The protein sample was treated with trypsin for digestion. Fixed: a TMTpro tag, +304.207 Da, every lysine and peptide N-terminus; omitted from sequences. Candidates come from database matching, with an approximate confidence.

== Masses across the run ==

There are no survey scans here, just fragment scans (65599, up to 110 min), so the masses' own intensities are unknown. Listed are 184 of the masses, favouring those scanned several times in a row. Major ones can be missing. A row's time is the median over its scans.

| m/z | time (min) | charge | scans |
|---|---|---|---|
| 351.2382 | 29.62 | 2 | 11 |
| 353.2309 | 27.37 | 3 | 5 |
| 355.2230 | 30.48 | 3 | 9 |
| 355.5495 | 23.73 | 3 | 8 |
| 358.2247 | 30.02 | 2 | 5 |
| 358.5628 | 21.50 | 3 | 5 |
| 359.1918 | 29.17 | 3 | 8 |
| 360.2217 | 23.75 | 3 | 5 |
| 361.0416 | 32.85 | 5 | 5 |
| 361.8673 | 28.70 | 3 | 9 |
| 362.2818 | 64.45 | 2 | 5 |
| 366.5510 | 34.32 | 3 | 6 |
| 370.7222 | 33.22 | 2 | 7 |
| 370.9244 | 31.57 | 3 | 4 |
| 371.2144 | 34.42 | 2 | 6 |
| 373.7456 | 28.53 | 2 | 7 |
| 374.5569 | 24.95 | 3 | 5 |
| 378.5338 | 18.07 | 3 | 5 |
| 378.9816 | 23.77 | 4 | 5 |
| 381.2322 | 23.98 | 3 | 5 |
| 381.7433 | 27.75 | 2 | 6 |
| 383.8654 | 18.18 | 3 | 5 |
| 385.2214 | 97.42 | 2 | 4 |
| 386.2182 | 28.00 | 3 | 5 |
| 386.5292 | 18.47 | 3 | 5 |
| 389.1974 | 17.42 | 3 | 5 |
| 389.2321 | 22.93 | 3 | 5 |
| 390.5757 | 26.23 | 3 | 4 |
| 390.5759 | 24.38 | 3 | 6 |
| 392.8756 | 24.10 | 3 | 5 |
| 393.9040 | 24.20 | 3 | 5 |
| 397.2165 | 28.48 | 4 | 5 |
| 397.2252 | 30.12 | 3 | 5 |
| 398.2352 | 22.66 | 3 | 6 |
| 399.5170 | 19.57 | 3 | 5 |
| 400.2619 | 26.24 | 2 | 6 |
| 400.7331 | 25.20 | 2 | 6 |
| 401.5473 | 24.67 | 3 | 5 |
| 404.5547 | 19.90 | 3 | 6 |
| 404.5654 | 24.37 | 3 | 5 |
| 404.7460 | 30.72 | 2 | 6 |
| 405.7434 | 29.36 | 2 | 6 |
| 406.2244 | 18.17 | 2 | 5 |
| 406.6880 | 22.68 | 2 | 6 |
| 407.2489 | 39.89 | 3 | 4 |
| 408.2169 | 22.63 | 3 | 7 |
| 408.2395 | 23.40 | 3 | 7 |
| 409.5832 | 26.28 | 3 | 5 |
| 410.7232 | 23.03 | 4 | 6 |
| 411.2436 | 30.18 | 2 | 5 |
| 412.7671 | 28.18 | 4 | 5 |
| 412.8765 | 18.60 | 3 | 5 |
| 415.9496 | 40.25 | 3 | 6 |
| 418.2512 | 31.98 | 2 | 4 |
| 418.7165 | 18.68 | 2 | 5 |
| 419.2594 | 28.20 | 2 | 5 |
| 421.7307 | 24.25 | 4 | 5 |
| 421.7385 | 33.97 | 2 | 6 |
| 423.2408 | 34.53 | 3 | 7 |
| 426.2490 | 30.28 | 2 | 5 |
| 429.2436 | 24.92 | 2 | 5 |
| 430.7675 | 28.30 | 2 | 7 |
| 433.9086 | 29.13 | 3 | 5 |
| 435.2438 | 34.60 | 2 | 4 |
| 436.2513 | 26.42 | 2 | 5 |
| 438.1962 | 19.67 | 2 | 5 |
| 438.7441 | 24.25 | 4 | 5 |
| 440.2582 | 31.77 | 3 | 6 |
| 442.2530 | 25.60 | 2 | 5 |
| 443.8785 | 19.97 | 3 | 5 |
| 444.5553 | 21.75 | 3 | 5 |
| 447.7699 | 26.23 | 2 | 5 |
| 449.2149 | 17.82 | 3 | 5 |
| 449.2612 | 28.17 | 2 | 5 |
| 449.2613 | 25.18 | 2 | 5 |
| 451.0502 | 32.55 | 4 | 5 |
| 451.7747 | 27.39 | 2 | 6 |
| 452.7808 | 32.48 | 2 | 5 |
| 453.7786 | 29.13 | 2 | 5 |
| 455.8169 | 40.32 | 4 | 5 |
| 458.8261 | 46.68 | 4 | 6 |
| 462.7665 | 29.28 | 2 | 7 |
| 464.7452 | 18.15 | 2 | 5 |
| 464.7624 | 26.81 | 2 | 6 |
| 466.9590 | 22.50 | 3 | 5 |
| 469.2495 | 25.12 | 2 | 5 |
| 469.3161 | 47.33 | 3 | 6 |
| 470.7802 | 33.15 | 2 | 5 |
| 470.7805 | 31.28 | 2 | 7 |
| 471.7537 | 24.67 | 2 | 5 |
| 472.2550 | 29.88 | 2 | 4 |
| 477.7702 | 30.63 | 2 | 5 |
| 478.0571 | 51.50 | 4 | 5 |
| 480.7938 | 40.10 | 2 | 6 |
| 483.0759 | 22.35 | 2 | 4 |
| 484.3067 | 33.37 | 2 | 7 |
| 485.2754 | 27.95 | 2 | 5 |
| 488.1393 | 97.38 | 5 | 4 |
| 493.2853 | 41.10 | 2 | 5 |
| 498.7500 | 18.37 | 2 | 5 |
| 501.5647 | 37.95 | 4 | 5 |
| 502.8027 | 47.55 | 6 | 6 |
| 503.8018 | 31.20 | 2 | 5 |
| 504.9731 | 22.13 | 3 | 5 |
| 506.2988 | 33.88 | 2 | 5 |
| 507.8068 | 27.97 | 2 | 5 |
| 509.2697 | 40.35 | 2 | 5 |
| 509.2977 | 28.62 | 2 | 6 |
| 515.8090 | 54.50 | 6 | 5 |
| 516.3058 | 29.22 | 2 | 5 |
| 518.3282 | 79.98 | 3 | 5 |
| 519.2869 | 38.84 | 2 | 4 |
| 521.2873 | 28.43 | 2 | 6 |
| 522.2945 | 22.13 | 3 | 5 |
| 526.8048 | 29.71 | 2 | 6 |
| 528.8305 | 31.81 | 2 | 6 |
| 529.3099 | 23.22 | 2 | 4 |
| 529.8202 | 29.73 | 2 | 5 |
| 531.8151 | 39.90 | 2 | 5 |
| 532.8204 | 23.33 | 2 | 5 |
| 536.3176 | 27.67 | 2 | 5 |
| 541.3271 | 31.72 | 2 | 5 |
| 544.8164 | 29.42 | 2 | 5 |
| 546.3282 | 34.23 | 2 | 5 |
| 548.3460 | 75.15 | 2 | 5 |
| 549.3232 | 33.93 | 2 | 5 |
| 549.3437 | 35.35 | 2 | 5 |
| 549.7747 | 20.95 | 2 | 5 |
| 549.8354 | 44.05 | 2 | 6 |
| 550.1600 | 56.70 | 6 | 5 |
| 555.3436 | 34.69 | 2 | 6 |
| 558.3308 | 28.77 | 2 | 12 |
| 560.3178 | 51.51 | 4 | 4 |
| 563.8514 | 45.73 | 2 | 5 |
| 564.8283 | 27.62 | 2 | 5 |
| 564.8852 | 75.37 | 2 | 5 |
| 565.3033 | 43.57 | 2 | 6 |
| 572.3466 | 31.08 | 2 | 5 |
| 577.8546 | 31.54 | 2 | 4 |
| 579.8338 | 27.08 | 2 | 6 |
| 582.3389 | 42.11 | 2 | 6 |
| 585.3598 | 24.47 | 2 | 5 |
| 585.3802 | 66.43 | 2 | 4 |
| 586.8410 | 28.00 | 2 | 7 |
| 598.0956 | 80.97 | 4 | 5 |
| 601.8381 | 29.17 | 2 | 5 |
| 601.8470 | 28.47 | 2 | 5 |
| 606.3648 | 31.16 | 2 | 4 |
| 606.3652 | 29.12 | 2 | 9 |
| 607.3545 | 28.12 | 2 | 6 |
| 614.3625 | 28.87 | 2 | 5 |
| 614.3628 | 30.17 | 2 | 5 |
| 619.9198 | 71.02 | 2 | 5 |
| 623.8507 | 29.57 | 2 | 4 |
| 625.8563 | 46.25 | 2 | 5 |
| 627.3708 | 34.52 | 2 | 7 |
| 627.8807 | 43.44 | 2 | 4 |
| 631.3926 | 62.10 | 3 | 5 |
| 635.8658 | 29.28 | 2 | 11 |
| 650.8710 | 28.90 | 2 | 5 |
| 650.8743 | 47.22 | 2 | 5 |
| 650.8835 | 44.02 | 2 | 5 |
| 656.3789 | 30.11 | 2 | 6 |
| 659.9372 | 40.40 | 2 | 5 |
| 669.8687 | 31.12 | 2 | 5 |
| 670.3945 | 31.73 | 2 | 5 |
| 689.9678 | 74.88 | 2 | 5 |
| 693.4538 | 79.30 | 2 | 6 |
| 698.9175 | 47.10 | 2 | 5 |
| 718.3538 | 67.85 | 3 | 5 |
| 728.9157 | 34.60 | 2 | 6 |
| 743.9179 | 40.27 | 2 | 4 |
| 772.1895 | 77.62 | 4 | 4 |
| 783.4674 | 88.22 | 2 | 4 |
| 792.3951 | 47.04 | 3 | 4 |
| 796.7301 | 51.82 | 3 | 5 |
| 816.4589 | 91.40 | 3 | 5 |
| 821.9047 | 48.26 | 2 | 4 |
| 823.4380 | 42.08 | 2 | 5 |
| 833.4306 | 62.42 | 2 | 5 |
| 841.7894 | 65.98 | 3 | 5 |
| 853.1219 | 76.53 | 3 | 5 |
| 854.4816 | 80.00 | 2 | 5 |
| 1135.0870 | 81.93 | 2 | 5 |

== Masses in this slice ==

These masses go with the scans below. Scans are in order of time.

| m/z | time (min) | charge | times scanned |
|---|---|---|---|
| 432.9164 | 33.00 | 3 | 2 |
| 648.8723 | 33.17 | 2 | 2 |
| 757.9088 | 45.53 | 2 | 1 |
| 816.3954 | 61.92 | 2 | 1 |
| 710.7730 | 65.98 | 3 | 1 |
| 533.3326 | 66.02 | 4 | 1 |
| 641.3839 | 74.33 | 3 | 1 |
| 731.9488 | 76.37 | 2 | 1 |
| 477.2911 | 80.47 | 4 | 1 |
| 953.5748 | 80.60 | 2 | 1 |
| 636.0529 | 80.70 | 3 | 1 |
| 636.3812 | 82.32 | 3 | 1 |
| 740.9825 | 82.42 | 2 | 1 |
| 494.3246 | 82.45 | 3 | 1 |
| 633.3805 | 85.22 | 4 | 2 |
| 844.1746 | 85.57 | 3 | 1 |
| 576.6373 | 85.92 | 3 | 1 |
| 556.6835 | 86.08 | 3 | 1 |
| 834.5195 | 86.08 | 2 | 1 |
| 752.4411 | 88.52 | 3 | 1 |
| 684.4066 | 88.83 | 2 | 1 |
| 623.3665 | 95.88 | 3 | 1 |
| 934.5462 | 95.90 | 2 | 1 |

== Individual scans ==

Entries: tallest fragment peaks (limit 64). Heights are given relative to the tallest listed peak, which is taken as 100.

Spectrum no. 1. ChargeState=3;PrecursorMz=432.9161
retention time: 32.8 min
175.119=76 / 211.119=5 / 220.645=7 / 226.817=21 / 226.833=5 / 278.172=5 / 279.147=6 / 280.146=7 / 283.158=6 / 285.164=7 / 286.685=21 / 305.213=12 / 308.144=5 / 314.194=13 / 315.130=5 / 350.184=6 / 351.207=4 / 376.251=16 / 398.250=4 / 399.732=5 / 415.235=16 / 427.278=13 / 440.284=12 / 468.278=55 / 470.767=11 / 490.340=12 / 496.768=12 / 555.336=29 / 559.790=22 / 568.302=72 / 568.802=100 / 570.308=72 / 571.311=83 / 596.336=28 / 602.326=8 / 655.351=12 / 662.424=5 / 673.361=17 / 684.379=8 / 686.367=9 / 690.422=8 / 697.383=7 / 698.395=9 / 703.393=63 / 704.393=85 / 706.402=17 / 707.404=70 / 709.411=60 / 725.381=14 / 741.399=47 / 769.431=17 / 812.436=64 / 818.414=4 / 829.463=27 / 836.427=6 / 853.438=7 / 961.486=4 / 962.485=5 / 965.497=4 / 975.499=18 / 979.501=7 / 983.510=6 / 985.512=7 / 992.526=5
Best hit: YAGEQIRR
Probability correct: 0.98
Alternatives: none
Identified fragments:
- y1, 175.119
- y7-NH3, 812.436
- b1, 468.278
- y6-NH3, 741.399
- y4-NH3, 555.336
- b3, 596.336
- y7, 829.463
- y4^2, 286.685
- y7^2, 415.235
- b4, 725.381
- y2-NH3, 314.194
- y3-NH3, 427.278
- cleaved tag, 305.213
- a1, 440.284
- y5-NH3, 684.379
- a4, 697.383
- b5, 853.438
- internal GEQ, 315.130
- y4-NH3^2, 278.172
- internal QIR, 398.250
- y5^2, 351.207

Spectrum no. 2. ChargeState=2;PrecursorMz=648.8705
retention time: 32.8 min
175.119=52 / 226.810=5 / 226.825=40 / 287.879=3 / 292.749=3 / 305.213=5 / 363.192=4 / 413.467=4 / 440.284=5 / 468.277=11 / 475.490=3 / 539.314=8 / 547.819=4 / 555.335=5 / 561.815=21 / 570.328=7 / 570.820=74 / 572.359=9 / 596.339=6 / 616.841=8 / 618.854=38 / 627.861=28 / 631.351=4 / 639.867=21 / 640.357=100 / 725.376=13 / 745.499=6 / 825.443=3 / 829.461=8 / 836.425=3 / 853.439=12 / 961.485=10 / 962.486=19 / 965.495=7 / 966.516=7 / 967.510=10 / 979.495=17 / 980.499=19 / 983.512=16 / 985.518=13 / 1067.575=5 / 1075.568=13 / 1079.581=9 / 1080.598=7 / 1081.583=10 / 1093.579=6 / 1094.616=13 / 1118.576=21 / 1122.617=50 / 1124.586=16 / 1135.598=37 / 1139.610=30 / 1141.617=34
Same neutral mass as scan 1, in a different charge state and at about the same time. Recurring here: scan 1's b1, b3, b4, b5, y1 and y7.
Best hit: YAGEQIRR
Probability correct: 0.99
Alternatives: none
Identified fragments:
- precursor-NH3^2, 640.357
- y1, 175.119
- b7, 1122.617
- precursor-H2O^2, 639.867
- b7^2, 561.815
- b4, 725.376
- b5, 853.439
- b1, 468.277
- y4, 572.359
- b2, 539.314
- y7, 829.461
- b6, 966.516
- b3, 596.339
- y4-NH3, 555.335
- a1, 440.284
- cleaved tag, 305.213
- a5, 825.443

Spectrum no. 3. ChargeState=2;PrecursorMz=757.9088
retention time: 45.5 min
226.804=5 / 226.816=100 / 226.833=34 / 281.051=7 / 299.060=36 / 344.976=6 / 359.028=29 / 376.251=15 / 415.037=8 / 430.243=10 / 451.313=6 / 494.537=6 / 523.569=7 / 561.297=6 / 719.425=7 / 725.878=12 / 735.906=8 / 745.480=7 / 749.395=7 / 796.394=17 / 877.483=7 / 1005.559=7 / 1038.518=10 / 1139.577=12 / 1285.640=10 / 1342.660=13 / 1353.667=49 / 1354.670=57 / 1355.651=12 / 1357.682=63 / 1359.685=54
Best hit: ATLESAQYTAR
Probability correct: 0.85
Alternatives: another sequence or form, probability 0.15
Identified fragments:
- y7, 796.394
- b1, 376.251
- y10, 1139.577
- y9, 1038.518
- precursor-NH3^2, 749.395
- b6, 877.483
- b7, 1005.559
- b4, 719.425

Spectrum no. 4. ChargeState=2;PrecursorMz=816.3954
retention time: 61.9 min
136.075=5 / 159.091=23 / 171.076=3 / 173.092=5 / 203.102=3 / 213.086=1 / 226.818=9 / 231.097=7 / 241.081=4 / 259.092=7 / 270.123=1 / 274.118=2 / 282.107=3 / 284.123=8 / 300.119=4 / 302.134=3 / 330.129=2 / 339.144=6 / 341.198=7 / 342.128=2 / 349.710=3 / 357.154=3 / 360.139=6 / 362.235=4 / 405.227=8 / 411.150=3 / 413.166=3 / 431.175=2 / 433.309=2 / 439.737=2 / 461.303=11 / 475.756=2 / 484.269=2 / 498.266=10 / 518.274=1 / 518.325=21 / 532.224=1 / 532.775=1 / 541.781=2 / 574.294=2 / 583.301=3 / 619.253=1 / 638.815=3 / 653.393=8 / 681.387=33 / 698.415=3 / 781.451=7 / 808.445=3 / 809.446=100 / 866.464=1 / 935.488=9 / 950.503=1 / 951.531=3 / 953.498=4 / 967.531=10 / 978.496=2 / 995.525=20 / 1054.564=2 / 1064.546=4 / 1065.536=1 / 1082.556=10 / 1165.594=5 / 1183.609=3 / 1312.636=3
Best hit: GVGYQWSTEEAT
Probability correct: 0.99
Alternatives: none
Identified fragments:
- b5, 809.446
- b4, 681.387
- Imm-W, 159.091
- b3, 518.325
- b6, 995.525
- b2, 461.303
- b7, 1082.556
- a6, 967.531
- a4, 653.393
- internal EE, 259.092
- internal TE, 231.097
- a5, 781.451
- internal TEE, 360.139
- Imm-Y, 136.075
- y2-H2O, 173.092
- b8-H2O, 1165.594
- b1, 362.235
- b7-H2O, 1064.546
- internal EE-H2O, 241.081
- b8, 1183.609
- b9, 1312.636
- internal TE-CO, 203.102
- y3-H2O, 302.134
- y4-H2O, 431.175
- a2, 433.309
- internal TEE-H2O, 342.128
- internal EEA, 330.129
- a7, 1054.564
- b6-NH3, 978.496
- internal WS, 274.118
- internal TE-H2O, 213.086
- b7-NH3, 1065.536
- y5-H2O, 532.224
- y6-H2O, 619.253

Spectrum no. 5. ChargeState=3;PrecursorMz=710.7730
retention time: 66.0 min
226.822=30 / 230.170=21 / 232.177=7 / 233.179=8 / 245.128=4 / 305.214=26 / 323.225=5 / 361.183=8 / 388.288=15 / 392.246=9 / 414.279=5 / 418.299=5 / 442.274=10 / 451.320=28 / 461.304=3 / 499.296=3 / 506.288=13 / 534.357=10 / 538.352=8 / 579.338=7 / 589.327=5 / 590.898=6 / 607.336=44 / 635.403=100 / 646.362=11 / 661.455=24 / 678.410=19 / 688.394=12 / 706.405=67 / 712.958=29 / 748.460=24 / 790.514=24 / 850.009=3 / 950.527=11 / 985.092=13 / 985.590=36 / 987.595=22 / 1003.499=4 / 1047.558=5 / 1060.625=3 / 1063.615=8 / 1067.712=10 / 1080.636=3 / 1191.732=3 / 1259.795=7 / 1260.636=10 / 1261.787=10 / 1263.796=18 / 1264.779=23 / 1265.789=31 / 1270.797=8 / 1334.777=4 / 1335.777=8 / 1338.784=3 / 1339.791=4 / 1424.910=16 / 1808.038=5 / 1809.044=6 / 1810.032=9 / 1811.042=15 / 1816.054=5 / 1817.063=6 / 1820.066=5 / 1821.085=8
Best hit: SNTVPFLKPSK
Probability correct: 0.99
Alternatives: none
Identified fragments:
- y3, 635.403
- b4, 706.405
- b3, 607.336
- y7^2, 712.958
- y1, 451.320
- cleaved tag, 305.214
- internal PFLK, 790.514
- b8^2, 748.460
- a4, 678.410
- y7, 1424.910
- b2, 506.288
- b4-H2O, 688.394
- b6, 950.527
- y4^2, 534.357
- y4, 1067.712
- b1, 392.246
- y2, 538.352
- b7, 1063.615
- a3, 579.338
- y5^2, 590.898
- b3-H2O, 589.327
- internal PF, 245.128

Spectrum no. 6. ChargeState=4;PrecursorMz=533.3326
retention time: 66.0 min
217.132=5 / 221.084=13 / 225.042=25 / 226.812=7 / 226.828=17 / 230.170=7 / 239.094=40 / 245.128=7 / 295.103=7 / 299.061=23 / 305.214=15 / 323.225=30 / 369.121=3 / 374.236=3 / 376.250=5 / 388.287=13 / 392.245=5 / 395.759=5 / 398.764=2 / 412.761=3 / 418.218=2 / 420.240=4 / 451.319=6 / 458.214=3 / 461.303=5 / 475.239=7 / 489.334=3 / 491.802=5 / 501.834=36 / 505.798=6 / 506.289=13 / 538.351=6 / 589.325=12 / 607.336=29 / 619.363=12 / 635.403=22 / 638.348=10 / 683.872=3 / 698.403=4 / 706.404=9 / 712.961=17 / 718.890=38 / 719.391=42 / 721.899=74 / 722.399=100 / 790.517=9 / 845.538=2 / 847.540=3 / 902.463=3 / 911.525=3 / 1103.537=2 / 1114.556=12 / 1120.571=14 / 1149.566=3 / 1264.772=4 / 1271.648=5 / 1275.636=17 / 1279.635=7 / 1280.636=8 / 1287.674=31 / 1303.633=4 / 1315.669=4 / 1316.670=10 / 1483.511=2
Same neutral mass as scan 5, in a different charge state and at about the same time. Recurring here: that scan's b1, b2, b3, b4, y1, y2, y3 and y7^2.
Best hit: SNTVPFLKPSK
Probability correct: 0.90
Alternatives: none
Identified fragments:
- b3, 607.336
- y3, 635.403
- y7^2, 712.961
- cleaved tag, 305.214
- b2, 506.289
- b3-H2O, 589.325
- b4, 706.404
- y2, 538.351
- y1, 451.319
- b1, 392.245

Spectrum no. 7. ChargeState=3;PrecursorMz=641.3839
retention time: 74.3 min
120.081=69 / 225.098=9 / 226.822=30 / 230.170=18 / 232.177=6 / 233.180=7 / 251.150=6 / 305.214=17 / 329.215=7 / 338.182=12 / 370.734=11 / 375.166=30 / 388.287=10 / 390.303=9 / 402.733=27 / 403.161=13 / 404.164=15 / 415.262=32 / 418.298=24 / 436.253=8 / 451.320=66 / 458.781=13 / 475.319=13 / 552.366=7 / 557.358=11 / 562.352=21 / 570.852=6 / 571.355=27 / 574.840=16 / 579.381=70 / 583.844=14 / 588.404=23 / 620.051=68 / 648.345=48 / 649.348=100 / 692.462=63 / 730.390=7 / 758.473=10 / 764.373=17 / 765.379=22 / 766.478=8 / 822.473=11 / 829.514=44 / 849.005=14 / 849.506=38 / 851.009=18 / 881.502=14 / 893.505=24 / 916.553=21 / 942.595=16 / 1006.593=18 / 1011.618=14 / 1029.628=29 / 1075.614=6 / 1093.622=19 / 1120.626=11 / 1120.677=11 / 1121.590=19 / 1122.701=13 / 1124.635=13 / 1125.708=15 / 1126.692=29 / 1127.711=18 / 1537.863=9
Best hit: LGLSM[Oxidation]ALSHLQK
Probability correct: 0.99
Alternatives: none
Identified fragments:
- y2, 579.381
- precursor-CH4SO^3, 620.051
- y1, 451.320
- y3, 692.462
- y4, 829.514
- y4^2, 415.262
- y6, 1029.628
- b1, 418.298
- b6, 893.505
- b3, 588.404
- y5, 916.553
- y2-NH3, 562.352
- b8, 1093.622
- b7, 1006.593
- cleaved tag, 305.214
- b7-CH4SO, 942.595
- y6-H2O, 1011.618
- y5^2, 458.781
- b2, 475.319
- internal LSH, 338.182
- b5, 822.473
- b5-CH4SO, 758.473
- a1, 390.303
- b8-H2O, 1075.614

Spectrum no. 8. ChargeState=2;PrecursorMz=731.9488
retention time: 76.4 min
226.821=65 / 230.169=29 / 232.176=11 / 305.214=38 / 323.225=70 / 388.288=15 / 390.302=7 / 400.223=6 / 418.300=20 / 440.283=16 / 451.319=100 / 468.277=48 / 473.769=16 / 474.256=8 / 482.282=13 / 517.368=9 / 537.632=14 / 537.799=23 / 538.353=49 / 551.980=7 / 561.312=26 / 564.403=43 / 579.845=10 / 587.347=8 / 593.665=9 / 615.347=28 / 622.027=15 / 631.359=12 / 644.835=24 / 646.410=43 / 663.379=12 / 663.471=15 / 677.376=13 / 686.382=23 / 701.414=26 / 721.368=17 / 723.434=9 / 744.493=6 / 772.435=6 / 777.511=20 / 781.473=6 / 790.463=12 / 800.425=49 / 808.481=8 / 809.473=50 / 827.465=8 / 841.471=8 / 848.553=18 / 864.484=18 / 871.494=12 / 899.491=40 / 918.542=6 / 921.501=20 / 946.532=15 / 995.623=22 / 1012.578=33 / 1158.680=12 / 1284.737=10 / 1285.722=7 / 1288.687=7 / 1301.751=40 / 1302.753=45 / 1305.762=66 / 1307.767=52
Best hit: YFANVLK
Probability correct: 0.99
Alternatives: none
Identified fragments:
- y1, 451.319
- b4, 800.425
- b1, 468.277
- y2, 564.403
- b5, 899.491
- cleaved tag, 305.214
- b6, 1012.578
- b2, 615.347
- b3, 686.382
- y6, 995.623
- y4, 777.511
- y5, 848.553
- a1, 440.283
- y3, 663.471
- a5, 871.494
- precursor-NH3^2, 723.434
- a2, 587.347
- a4, 772.435

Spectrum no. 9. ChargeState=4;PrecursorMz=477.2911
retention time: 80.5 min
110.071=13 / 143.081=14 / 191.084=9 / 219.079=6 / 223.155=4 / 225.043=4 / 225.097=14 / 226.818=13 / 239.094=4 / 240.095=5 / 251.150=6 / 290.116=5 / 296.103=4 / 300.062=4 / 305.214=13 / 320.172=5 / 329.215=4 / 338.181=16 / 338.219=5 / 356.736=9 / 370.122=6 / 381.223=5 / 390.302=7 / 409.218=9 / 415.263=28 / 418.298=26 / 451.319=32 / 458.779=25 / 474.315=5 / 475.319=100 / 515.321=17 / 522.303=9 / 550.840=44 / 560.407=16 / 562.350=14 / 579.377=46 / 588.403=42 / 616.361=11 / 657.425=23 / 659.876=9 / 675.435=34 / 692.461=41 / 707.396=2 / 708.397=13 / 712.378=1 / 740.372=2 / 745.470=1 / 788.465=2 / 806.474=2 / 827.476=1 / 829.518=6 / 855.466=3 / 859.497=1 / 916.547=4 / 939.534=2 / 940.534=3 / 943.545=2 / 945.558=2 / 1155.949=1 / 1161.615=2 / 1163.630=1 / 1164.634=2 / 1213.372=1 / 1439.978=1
Relative to scan 7, the neutral mass is about 15.99 Da lighter. Recurring here: scan 7's b3, y1, y2, y3, y4, y4^2, y5 and y5^2. Moved by the same mass: scan 7's b5 to 806.474.
Best hit: LGLSMALSHLQK
Probability correct: 0.99
Alternatives: none
Identified fragments:
- b2, 475.319
- y2, 579.377
- y7^2, 550.840
- b3, 588.403
- y3, 692.461
- b4, 675.435
- y1, 451.319
- y4^2, 415.263
- b1, 418.298
- y5^2, 458.779
- b4-H2O, 657.425
- y6^2, 515.321
- a3, 560.407
- internal LSH, 338.181
- internal SH, 225.097
- y2-NH3, 562.350
- Imm-H, 110.071
- cleaved tag, 305.214
- y8^2, 616.361
- y9^2, 659.876
- internal ALSH, 409.218
- internal SM-CO, 191.084
- a1, 390.302
- y4, 829.518
- internal HL, 251.150
- internal SM, 219.079
- internal LSH-H2O, 320.172
- internal SMA, 290.116
- y3-NH3^2, 338.219
- y5, 916.547
- internal HL-CO, 223.155
- b5-H2O, 788.465
- b5, 806.474
- b6-H2O, 859.497

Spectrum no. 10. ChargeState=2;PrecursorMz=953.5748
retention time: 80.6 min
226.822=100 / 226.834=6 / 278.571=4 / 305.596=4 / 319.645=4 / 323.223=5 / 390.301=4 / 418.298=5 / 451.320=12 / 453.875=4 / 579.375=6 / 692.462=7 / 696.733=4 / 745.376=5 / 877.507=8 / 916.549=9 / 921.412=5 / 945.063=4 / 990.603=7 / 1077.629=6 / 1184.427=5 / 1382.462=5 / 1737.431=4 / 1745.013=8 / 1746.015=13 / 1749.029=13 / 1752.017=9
The same neutral mass as scan 9, in a different charge state and at about the same time. The peaks in common include scan 9's b1, y1, y2, y3 and y5.
Best hit: LGLSMALSHLQK
Probability correct: 0.99
Alternatives: none
Identified fragments:
- y1, 451.320
- y5, 916.549
- b6, 877.507
- y3, 692.462
- b7, 990.603
- b8, 1077.629
- y2, 579.375
- b1, 418.298
- a1, 390.301
- precursor-NH3^2, 945.063

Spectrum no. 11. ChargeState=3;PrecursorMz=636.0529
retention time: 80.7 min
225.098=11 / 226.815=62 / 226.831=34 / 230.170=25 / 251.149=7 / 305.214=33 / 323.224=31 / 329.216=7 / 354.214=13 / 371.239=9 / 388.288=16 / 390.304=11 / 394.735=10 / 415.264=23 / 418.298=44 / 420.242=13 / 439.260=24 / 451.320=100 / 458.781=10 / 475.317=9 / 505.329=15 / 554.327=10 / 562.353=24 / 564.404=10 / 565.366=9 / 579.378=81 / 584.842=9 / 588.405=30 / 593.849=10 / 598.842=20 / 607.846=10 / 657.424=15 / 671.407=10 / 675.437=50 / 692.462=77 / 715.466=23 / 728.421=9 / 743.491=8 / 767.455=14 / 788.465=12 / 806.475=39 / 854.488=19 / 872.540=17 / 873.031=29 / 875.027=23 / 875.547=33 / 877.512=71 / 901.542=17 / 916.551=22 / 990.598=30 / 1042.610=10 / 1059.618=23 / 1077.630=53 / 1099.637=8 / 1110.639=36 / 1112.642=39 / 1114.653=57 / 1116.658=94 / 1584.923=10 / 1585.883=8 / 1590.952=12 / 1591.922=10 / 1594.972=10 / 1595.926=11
Same neutral mass as scan 9, in a different charge state and at about the same time. Shared peaks include that scan's b4, b5, y1, y2, y3, y4^2, y5 and y5^2.
Best hit: LGLSMALSHLQK
Probability correct: 0.99
Alternatives: none
Identified fragments:
- y1, 451.320
- y2, 579.378
- y3, 692.462
- b6, 877.512
- b8, 1077.630
- b4, 675.437
- b1, 418.298
- b5, 806.475
- cleaved tag, 305.214
- b7, 990.598
- b3, 588.405
- y2-NH3, 562.353
- b8-H2O, 1059.618
- y4^2, 415.264
- y5, 916.551
- b9-H2O^2, 598.842
- b4-H2O, 657.424
- b5-H2O, 788.465
- a1, 390.304
- internal SH, 225.098
- b9^2, 607.846
- y5^2, 458.781
- b11^2, 728.421
- b2, 475.317
- internal HL, 251.149

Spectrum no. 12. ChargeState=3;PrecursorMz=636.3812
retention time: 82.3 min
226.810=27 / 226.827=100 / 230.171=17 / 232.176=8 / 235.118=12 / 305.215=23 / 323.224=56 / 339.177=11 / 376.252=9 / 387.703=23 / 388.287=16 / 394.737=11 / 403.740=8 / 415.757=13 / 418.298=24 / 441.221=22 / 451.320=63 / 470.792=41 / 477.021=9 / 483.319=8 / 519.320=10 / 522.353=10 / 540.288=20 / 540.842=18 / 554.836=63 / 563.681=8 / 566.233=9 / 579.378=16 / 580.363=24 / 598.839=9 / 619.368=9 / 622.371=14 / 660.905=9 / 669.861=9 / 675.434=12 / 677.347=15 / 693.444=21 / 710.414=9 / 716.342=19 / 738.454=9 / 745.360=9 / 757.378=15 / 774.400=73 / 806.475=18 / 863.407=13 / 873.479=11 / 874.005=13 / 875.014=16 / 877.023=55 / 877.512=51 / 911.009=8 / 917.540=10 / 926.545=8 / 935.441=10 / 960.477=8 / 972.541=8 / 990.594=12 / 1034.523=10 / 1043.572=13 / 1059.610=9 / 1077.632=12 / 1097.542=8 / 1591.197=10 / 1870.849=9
Against scan 11, the neutral mass is about 0.98 Da heavier. Shared peaks include that scan's b1, b4, b5, b6, b7, b8 and y1. Shifted by that mass, divided by the ion's charge: scan 11's y2 to 580.363, y3 to 693.444, y4^2 to 415.757, y5 to 917.540.
Best hit: LGLSMALSHLQ[Deamidated]K
Probability correct: 0.98
Alternatives: none
Identified fragments:
- y1, 451.320
- b6, 877.512
- b1, 418.298
- y2, 580.363
- cleaved tag, 305.215
- y3, 693.444
- b5, 806.475
- y4^2, 415.757
- b4, 675.434
- b7, 990.594
- b8, 1077.632
- y5, 917.540
- b9-H2O^2, 598.839
- b8-H2O, 1059.610

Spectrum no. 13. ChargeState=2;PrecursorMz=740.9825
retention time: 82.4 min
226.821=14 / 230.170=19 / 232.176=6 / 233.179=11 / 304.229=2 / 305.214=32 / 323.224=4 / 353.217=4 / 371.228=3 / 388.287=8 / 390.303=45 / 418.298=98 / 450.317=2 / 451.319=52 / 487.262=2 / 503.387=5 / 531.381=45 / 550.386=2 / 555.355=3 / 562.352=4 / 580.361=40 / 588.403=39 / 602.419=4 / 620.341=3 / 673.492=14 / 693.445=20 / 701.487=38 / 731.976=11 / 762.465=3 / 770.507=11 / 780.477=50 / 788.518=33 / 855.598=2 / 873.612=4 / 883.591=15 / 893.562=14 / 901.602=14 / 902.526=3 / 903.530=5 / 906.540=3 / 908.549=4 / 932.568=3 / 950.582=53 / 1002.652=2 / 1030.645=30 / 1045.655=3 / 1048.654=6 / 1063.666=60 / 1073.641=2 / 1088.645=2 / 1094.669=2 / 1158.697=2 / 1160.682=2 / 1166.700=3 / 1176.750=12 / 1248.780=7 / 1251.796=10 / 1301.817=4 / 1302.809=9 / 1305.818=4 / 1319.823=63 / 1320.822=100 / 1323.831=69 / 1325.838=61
Best hit: ILGLSIEK
Probability correct: 0.99
Alternatives: none
Identified fragments:
- b1, 418.298
- y7, 1063.666
- y6, 950.582
- y1, 451.319
- y4, 780.477
- a1, 390.303
- b2, 531.381
- y2, 580.361
- b3, 588.403
- b4, 701.487
- b5, 788.518
- cleaved tag, 305.214
- b7, 1030.645
- y3, 693.445
- b6-H2O, 883.591
- y5, 893.562
- b6, 901.602
- a4, 673.492
- b5-H2O, 770.507
- precursor-H2O^2, 731.976
- a2, 503.387
- y2-H2O, 562.352
- a6, 873.612
- y4-H2O, 762.465
- y7-H2O, 1045.655
- internal LGLS, 371.228
- y6-H2O, 932.568
- a7, 1002.652

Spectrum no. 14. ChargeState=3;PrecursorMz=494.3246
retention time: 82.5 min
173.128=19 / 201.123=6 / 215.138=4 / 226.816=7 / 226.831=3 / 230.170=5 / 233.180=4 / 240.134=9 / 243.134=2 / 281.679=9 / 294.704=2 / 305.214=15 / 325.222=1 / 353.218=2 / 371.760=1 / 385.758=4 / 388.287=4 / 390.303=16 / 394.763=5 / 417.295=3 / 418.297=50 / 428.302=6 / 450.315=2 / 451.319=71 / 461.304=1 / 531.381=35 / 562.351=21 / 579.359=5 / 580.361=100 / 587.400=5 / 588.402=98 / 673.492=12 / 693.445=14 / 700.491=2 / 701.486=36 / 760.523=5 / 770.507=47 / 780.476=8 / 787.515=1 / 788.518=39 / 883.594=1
The same neutral mass as scan 13, in a different charge state and at about the same time. The peaks in common include that scan's b2, b3, b4, b5, y1, y2, y3 and y4.
Best hit: ILGLSIEK
Probability correct: 0.99
Alternatives: none
Identified fragments:
- y2, 580.361
- b3, 588.402
- y1, 451.319
- b1, 418.297
- b5-H2O, 770.507
- b5, 788.518
- b4, 701.486
- b2, 531.381
- y2-H2O, 562.351
- internal LS-CO, 173.128
- a1, 390.303
- cleaved tag, 305.214
- y3, 693.445
- a4, 673.492
- y2-H2O^2, 281.679
- y4, 780.476
- internal LS, 201.123
- a5, 760.523
- internal IE-CO, 215.138
- internal IE, 243.134
- b6-H2O, 883.594

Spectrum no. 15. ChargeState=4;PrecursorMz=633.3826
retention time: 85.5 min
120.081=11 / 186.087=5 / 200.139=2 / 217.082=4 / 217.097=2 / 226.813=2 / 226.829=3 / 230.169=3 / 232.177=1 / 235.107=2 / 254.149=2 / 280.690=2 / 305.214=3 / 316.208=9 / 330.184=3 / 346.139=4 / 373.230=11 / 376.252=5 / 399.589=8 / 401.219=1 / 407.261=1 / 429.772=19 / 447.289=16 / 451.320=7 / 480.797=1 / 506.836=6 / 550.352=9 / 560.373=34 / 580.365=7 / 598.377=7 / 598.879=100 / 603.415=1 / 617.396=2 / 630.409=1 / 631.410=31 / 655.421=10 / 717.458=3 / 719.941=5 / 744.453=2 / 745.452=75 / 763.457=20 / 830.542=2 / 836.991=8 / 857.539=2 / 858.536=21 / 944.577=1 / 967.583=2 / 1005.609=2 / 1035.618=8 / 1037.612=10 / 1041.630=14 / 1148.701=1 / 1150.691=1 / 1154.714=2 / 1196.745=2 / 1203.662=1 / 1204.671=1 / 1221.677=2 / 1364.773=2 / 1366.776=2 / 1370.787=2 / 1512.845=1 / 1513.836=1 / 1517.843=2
Best hit: AALANLFSELPSKEK
Probability correct: 0.60
Alternatives: AALANIFSELPSKEK, probability 0.35
Identified fragments (first sequence):
- y5^2, 598.879
- b5, 745.452
- b3, 560.373
- b4, 631.410
- b6, 858.536
- y8^2, 763.457
- b2, 447.289
- Imm-F, 120.081
- y6^2, 655.421
- y4^2, 550.352
- y5^3, 399.589
- y9^2, 836.991
- y1, 451.320
- y2, 580.365
- y3^2, 506.836
- y7^2, 719.941
- b1, 376.252
- internal AN, 186.087
- internal SE, 217.082
- a5, 717.458
- cleaved tag, 305.214
- y5, 1196.745
- internal FS-H2O, 217.097
- b7, 1005.609
- a6, 830.542
- internal FS, 235.107
- b9, 1221.677
- internal PSK, 617.396
- a4, 603.415
- b9-H2O M+1, 1204.671
- b9-H2O, 1203.662

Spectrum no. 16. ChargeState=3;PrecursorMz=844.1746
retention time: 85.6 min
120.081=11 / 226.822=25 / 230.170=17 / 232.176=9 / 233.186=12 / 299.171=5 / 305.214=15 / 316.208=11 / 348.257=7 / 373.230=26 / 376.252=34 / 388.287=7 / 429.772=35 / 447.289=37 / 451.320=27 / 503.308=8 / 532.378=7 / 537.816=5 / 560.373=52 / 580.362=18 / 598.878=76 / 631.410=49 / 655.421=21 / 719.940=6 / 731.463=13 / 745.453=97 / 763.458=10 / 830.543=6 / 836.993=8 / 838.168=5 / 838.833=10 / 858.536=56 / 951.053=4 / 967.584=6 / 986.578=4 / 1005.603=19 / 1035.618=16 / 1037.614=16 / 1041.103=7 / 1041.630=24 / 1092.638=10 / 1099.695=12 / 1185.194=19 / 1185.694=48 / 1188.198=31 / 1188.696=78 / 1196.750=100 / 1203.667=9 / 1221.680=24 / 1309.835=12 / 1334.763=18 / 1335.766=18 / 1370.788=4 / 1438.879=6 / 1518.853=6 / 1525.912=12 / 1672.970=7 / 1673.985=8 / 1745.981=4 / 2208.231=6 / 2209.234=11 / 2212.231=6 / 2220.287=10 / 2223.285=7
Best hit: AALANLFSELPSKEK
Probability correct: 0.60
Alternatives: AALANIFSELPSKEK, probability 0.35
Identified fragments (first sequence):
- y5, 1196.750
- b5, 745.453
- y5^2, 598.878
- b6, 858.536
- b3, 560.373
- b4, 631.410
- b2, 447.289
- b1, 376.252
- y1, 451.320
- b9, 1221.680
- y6^2, 655.421
- b7, 1005.603
- b10 M+1, 1335.766
- y2, 580.362
- b10, 1334.763
- cleaved tag, 305.214
- y8, 1525.912
- y4, 1099.695
- y6, 1309.835
- Imm-F, 120.081
- y8^2, 763.458
- b8, 1092.638
- b9-H2O, 1203.667
- y9 M+1, 1673.985
- y9^2, 836.993
- a1, 348.257
- a3, 532.378
- y9, 1672.970
- a6, 830.543
- y7, 1438.879
- y7^2, 719.940
- b12, 1518.853
- precursor-H2O^3, 838.168
- internal LAN, 299.171

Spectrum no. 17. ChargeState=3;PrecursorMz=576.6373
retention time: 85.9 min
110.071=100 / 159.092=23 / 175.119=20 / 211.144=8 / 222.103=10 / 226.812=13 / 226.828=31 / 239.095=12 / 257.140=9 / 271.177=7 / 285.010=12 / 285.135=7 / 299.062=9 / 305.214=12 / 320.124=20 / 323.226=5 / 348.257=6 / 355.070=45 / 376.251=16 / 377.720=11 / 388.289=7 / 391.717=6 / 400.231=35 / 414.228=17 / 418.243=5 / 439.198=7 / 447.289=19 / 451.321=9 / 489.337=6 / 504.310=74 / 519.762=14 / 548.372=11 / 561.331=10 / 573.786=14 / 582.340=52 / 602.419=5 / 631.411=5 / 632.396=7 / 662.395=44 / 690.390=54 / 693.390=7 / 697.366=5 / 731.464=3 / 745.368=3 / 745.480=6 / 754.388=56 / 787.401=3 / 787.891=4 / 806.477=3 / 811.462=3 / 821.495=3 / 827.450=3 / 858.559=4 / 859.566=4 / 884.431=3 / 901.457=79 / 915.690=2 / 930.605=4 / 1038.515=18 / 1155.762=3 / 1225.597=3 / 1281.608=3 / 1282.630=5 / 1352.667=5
Best hit: AAGWHFGDFFLR
Probability correct: 0.99
Alternatives: none
Identified fragments:
- Imm-H, 110.071
- y7, 901.457
- b3, 504.310
- y6, 754.388
- b4, 690.390
- y4, 582.340
- a4, 662.395
- Imm-W, 159.092
- y1, 175.119
- internal FGD, 320.124
- b2, 447.289
- y8, 1038.515
- b5^2, 414.228
- b1, 376.251
- b8^2, 573.786
- y8^2, 519.762
- cleaved tag, 305.214
- internal HF-CO, 257.140
- y2-NH3, 271.177
- internal HF, 285.135
- a1, 348.257
- y3-NH3, 418.243
- y5, 697.366
- b5, 827.450
- y10, 1281.608
- y7-NH3, 884.431

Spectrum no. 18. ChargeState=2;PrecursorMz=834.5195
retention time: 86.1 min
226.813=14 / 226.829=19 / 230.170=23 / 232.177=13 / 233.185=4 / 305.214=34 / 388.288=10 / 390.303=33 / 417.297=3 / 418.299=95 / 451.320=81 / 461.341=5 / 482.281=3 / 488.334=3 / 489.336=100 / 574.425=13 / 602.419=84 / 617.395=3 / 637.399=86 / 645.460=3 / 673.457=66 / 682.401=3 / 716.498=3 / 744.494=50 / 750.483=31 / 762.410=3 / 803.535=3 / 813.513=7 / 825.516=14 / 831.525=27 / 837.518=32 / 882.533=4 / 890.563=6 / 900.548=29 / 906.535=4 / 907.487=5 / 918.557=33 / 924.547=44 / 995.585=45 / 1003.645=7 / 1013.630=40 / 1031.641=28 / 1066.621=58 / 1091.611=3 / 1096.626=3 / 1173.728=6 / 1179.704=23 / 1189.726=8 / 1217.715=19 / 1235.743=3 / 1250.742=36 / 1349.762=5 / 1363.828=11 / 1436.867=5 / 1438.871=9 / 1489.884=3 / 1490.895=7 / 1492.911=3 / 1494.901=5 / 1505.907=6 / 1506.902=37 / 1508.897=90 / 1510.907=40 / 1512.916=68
Best hit: LAIAASSLWK
Probability correct: 0.99
Alternatives: none
Identified fragments:
- b2, 489.336
- b1, 418.299
- y2, 637.399
- b3, 602.419
- y1, 451.320
- b4, 673.457
- y7, 1066.621
- b5, 744.494
- y6, 995.585
- y5, 924.547
- b8-H2O, 1013.630
- y9, 1250.742
- cleaved tag, 305.214
- b7, 918.557
- a1, 390.303
- y4, 837.518
- y3, 750.483
- b7-H2O, 900.548
- b8, 1031.641
- b6, 831.525
- y8, 1179.704
- b9, 1217.715
- precursor-H2O^2, 825.516
- a3, 574.425
- a9, 1189.726
- b6-H2O, 813.513
- a8, 1003.645
- a7, 890.563
- a2, 461.341
- y5-H2O, 906.535
- a4, 645.460
- a6, 803.535
- a5, 716.498

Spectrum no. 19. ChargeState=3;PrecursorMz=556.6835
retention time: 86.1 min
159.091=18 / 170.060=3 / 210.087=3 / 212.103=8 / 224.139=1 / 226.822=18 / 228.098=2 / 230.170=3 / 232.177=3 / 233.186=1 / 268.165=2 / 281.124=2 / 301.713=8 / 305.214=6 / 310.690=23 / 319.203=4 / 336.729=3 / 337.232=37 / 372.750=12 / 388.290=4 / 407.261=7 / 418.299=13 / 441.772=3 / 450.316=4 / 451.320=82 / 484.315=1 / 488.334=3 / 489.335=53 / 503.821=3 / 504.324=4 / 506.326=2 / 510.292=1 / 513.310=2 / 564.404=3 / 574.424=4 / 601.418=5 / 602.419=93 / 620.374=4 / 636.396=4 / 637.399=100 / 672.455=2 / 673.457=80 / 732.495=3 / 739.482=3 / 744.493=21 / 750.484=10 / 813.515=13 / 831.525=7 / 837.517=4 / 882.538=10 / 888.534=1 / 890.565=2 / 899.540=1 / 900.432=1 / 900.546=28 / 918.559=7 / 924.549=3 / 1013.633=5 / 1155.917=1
The same neutral mass as scan 18, at another charge and at about the same time. Shared peaks include that scan's b5, b6, b7, y1, y2, y3, y4 and y5.
Best hit: LAIAASSLWK
Probability correct: 0.99
Alternatives: none
Identified fragments:
- y2, 637.399
- b3, 602.419
- y1, 451.320
- b4, 673.457
- b2, 489.335
- b7-H2O, 900.546
- y2-NH3^2, 310.690
- b5, 744.493
- Imm-W, 159.091
- b6-H2O, 813.515
- b1, 418.299
- y3, 750.484
- b7, 918.559
- b6, 831.525
- cleaved tag, 305.214
- b8-H2O, 1013.633
- y4, 837.517
- y2^2, 319.203
- a3, 574.424
- y2-NH3, 620.374
- y5, 924.549
- a7, 890.565

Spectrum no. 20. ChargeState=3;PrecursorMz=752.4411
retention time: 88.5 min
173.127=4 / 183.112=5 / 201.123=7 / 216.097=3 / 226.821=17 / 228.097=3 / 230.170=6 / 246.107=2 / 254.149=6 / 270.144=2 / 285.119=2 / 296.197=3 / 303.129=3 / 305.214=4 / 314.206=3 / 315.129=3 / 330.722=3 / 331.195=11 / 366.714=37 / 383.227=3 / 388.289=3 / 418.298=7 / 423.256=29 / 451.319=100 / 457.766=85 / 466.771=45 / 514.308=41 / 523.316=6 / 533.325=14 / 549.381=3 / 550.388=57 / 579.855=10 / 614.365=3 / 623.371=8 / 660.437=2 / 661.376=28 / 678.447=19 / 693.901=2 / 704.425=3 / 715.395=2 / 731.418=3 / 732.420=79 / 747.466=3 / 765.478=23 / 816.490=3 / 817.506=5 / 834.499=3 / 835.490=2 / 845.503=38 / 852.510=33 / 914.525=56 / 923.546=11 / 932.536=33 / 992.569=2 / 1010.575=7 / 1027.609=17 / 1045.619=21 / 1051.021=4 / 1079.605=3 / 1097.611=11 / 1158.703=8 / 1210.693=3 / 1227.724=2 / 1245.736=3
Best hit: LDQAISLLSSASSQVK
Probability correct: 0.99
Alternatives: none
Identified fragments:
- y1, 451.319
- b4, 732.420
- y2, 550.388
- b6-H2O, 914.525
- b5, 845.503
- b6, 932.536
- y5, 852.510
- y4, 765.478
- b7, 1045.619
- y3, 678.447
- b7-H2O, 1027.609
- b2, 533.325
- y8, 1097.611
- y6, 923.546
- b8, 1158.703
- y7, 1010.575
- b1, 418.298
- internal IS, 201.123
- internal IS-H2O, 183.112
- a5, 817.506
- cleaved tag, 305.214
- internal IS-CO, 173.127
- b9, 1245.736
- internal ISL-H2O, 296.197
- y8-H2O, 1079.605
- internal SQ, 216.097
- internal SSA-H2O, 228.097
- y5-H2O, 834.499
- internal ISL, 314.206
- internal SSQ, 303.129
- y9, 1210.693
- internal DQA, 315.129
- a4, 704.425
- y4-H2O, 747.466
- b4-NH3, 715.395
- y5-NH3, 835.490
- internal SSA, 246.107
- y3-H2O, 660.437
- internal SSQ-H2O, 285.119
- b9-H2O, 1227.724
- y7-H2O, 992.569

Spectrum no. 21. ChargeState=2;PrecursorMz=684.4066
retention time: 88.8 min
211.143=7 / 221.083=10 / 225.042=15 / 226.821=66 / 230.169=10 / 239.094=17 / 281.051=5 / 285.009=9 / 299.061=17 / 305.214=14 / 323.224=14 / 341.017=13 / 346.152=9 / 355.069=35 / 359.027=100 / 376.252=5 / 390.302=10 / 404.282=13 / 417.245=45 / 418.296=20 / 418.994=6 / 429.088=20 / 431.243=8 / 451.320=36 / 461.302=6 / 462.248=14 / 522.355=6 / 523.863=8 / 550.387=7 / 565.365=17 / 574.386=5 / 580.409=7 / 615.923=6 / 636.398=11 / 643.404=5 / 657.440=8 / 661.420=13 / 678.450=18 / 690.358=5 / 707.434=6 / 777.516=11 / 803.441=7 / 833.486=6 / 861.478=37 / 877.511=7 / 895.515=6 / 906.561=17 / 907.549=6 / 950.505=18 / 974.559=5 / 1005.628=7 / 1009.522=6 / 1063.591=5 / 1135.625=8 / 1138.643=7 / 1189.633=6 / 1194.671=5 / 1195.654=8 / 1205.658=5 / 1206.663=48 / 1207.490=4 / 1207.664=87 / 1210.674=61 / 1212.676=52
Best hit: LFIVEVMGR
Probability correct: 0.90
Alternatives: none
Identified fragments:
- b1, 418.296
- y8, 950.505
- b3, 678.450
- b5, 906.561
- b2, 565.365
- cleaved tag, 305.214
- y4, 462.248
- b4, 777.516
- a1, 390.302
- y3-NH3, 346.152
- y7, 803.441
- b6, 1005.628
- y6, 690.358

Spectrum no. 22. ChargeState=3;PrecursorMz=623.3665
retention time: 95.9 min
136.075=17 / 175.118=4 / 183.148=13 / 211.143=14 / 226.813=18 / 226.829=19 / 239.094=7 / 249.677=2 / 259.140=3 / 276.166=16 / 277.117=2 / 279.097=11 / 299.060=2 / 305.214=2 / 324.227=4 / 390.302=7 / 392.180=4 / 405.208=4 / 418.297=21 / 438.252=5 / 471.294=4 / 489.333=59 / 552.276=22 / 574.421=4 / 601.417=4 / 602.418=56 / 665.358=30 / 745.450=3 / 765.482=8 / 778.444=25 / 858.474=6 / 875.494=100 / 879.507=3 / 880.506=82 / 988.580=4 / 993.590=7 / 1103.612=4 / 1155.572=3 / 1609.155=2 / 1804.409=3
Best hit: LAIYDIPLLFETR
Probability correct: 0.99
Alternatives: none
Identified fragments:
- y7, 875.494
- b5, 880.506
- b2, 489.333
- b3, 602.418
- y5, 665.358
- y6, 778.444
- y4, 552.276
- b1, 418.297
- Imm-Y, 136.075
- y2, 276.166
- internal IP, 211.143
- internal IP-CO, 183.148
- internal YD, 279.097
- b4, 765.482
- b6, 993.590
- a1, 390.302
- y7-NH3, 858.474
- y7^2, 438.252
- y3, 405.208
- internal IPL, 324.227
- y8, 988.580
- internal PLLF, 471.294
- y9, 1103.612
- y1, 175.118
- a3, 574.421
- internal IYD, 392.180
- y2-NH3, 259.140
- internal FE, 277.117
- cleaved tag, 305.214

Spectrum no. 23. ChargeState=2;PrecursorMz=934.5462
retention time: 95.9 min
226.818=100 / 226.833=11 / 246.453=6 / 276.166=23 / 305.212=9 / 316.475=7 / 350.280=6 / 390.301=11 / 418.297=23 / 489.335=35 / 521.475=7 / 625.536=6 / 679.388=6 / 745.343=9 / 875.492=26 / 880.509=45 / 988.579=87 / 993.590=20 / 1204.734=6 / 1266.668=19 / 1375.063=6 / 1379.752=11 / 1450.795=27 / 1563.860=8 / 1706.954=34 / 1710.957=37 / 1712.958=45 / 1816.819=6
Same neutral mass as scan 22, at another charge and at about the same time. Shared peaks include scan 22's b1, b2, b5, b6, y2, y7 and y8.
Best hit: LAIYDIPLLFETR
Probability correct: 0.99
Alternatives: none
Identified fragments:
- y8, 988.579
- b5, 880.509
- b2, 489.335
- y12, 1450.795
- y7, 875.492
- y2, 276.166
- b1, 418.297
- b6, 993.590
- y10, 1266.668
- a1, 390.301
- y11, 1379.752
- cleaved tag, 305.212

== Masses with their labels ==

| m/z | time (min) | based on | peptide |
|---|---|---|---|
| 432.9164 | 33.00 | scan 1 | YAGEQIRR |
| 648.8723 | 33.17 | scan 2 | YAGEQIRR |
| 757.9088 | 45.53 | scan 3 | ATLESAQYTAR |
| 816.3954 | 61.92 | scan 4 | GVGYQWSTEEAT |
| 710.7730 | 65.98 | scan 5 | SNTVPFLKPSK |
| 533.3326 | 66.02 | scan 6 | SNTVPFLKPSK |
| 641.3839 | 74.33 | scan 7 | LGLSM[Oxidation]ALSHLQK |
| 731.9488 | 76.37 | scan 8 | YFANVLK |
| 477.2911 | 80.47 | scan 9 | LGLSMALSHLQK |
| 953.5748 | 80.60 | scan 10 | LGLSMALSHLQK |
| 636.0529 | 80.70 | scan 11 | LGLSMALSHLQK |
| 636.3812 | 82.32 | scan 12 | LGLSMALSHLQ[Deamidated]K |
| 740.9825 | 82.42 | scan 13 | ILGLSIEK |
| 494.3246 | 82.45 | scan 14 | ILGLSIEK |
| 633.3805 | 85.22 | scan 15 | AALANLFSELPSKEK (I or L uncertain) |
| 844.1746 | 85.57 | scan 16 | AALANLFSELPSKEK (I or L uncertain) |
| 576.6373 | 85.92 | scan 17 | AAGWHFGDFFLR |
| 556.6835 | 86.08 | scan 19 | LAIAASSLWK |
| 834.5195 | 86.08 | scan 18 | LAIAASSLWK |
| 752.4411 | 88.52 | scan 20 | LDQAISLLSSASSQVK |
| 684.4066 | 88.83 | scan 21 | LFIVEVMGR |
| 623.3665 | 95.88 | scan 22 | LAIYDIPLLFETR |
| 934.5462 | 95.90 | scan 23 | LAIYDIPLLFETR |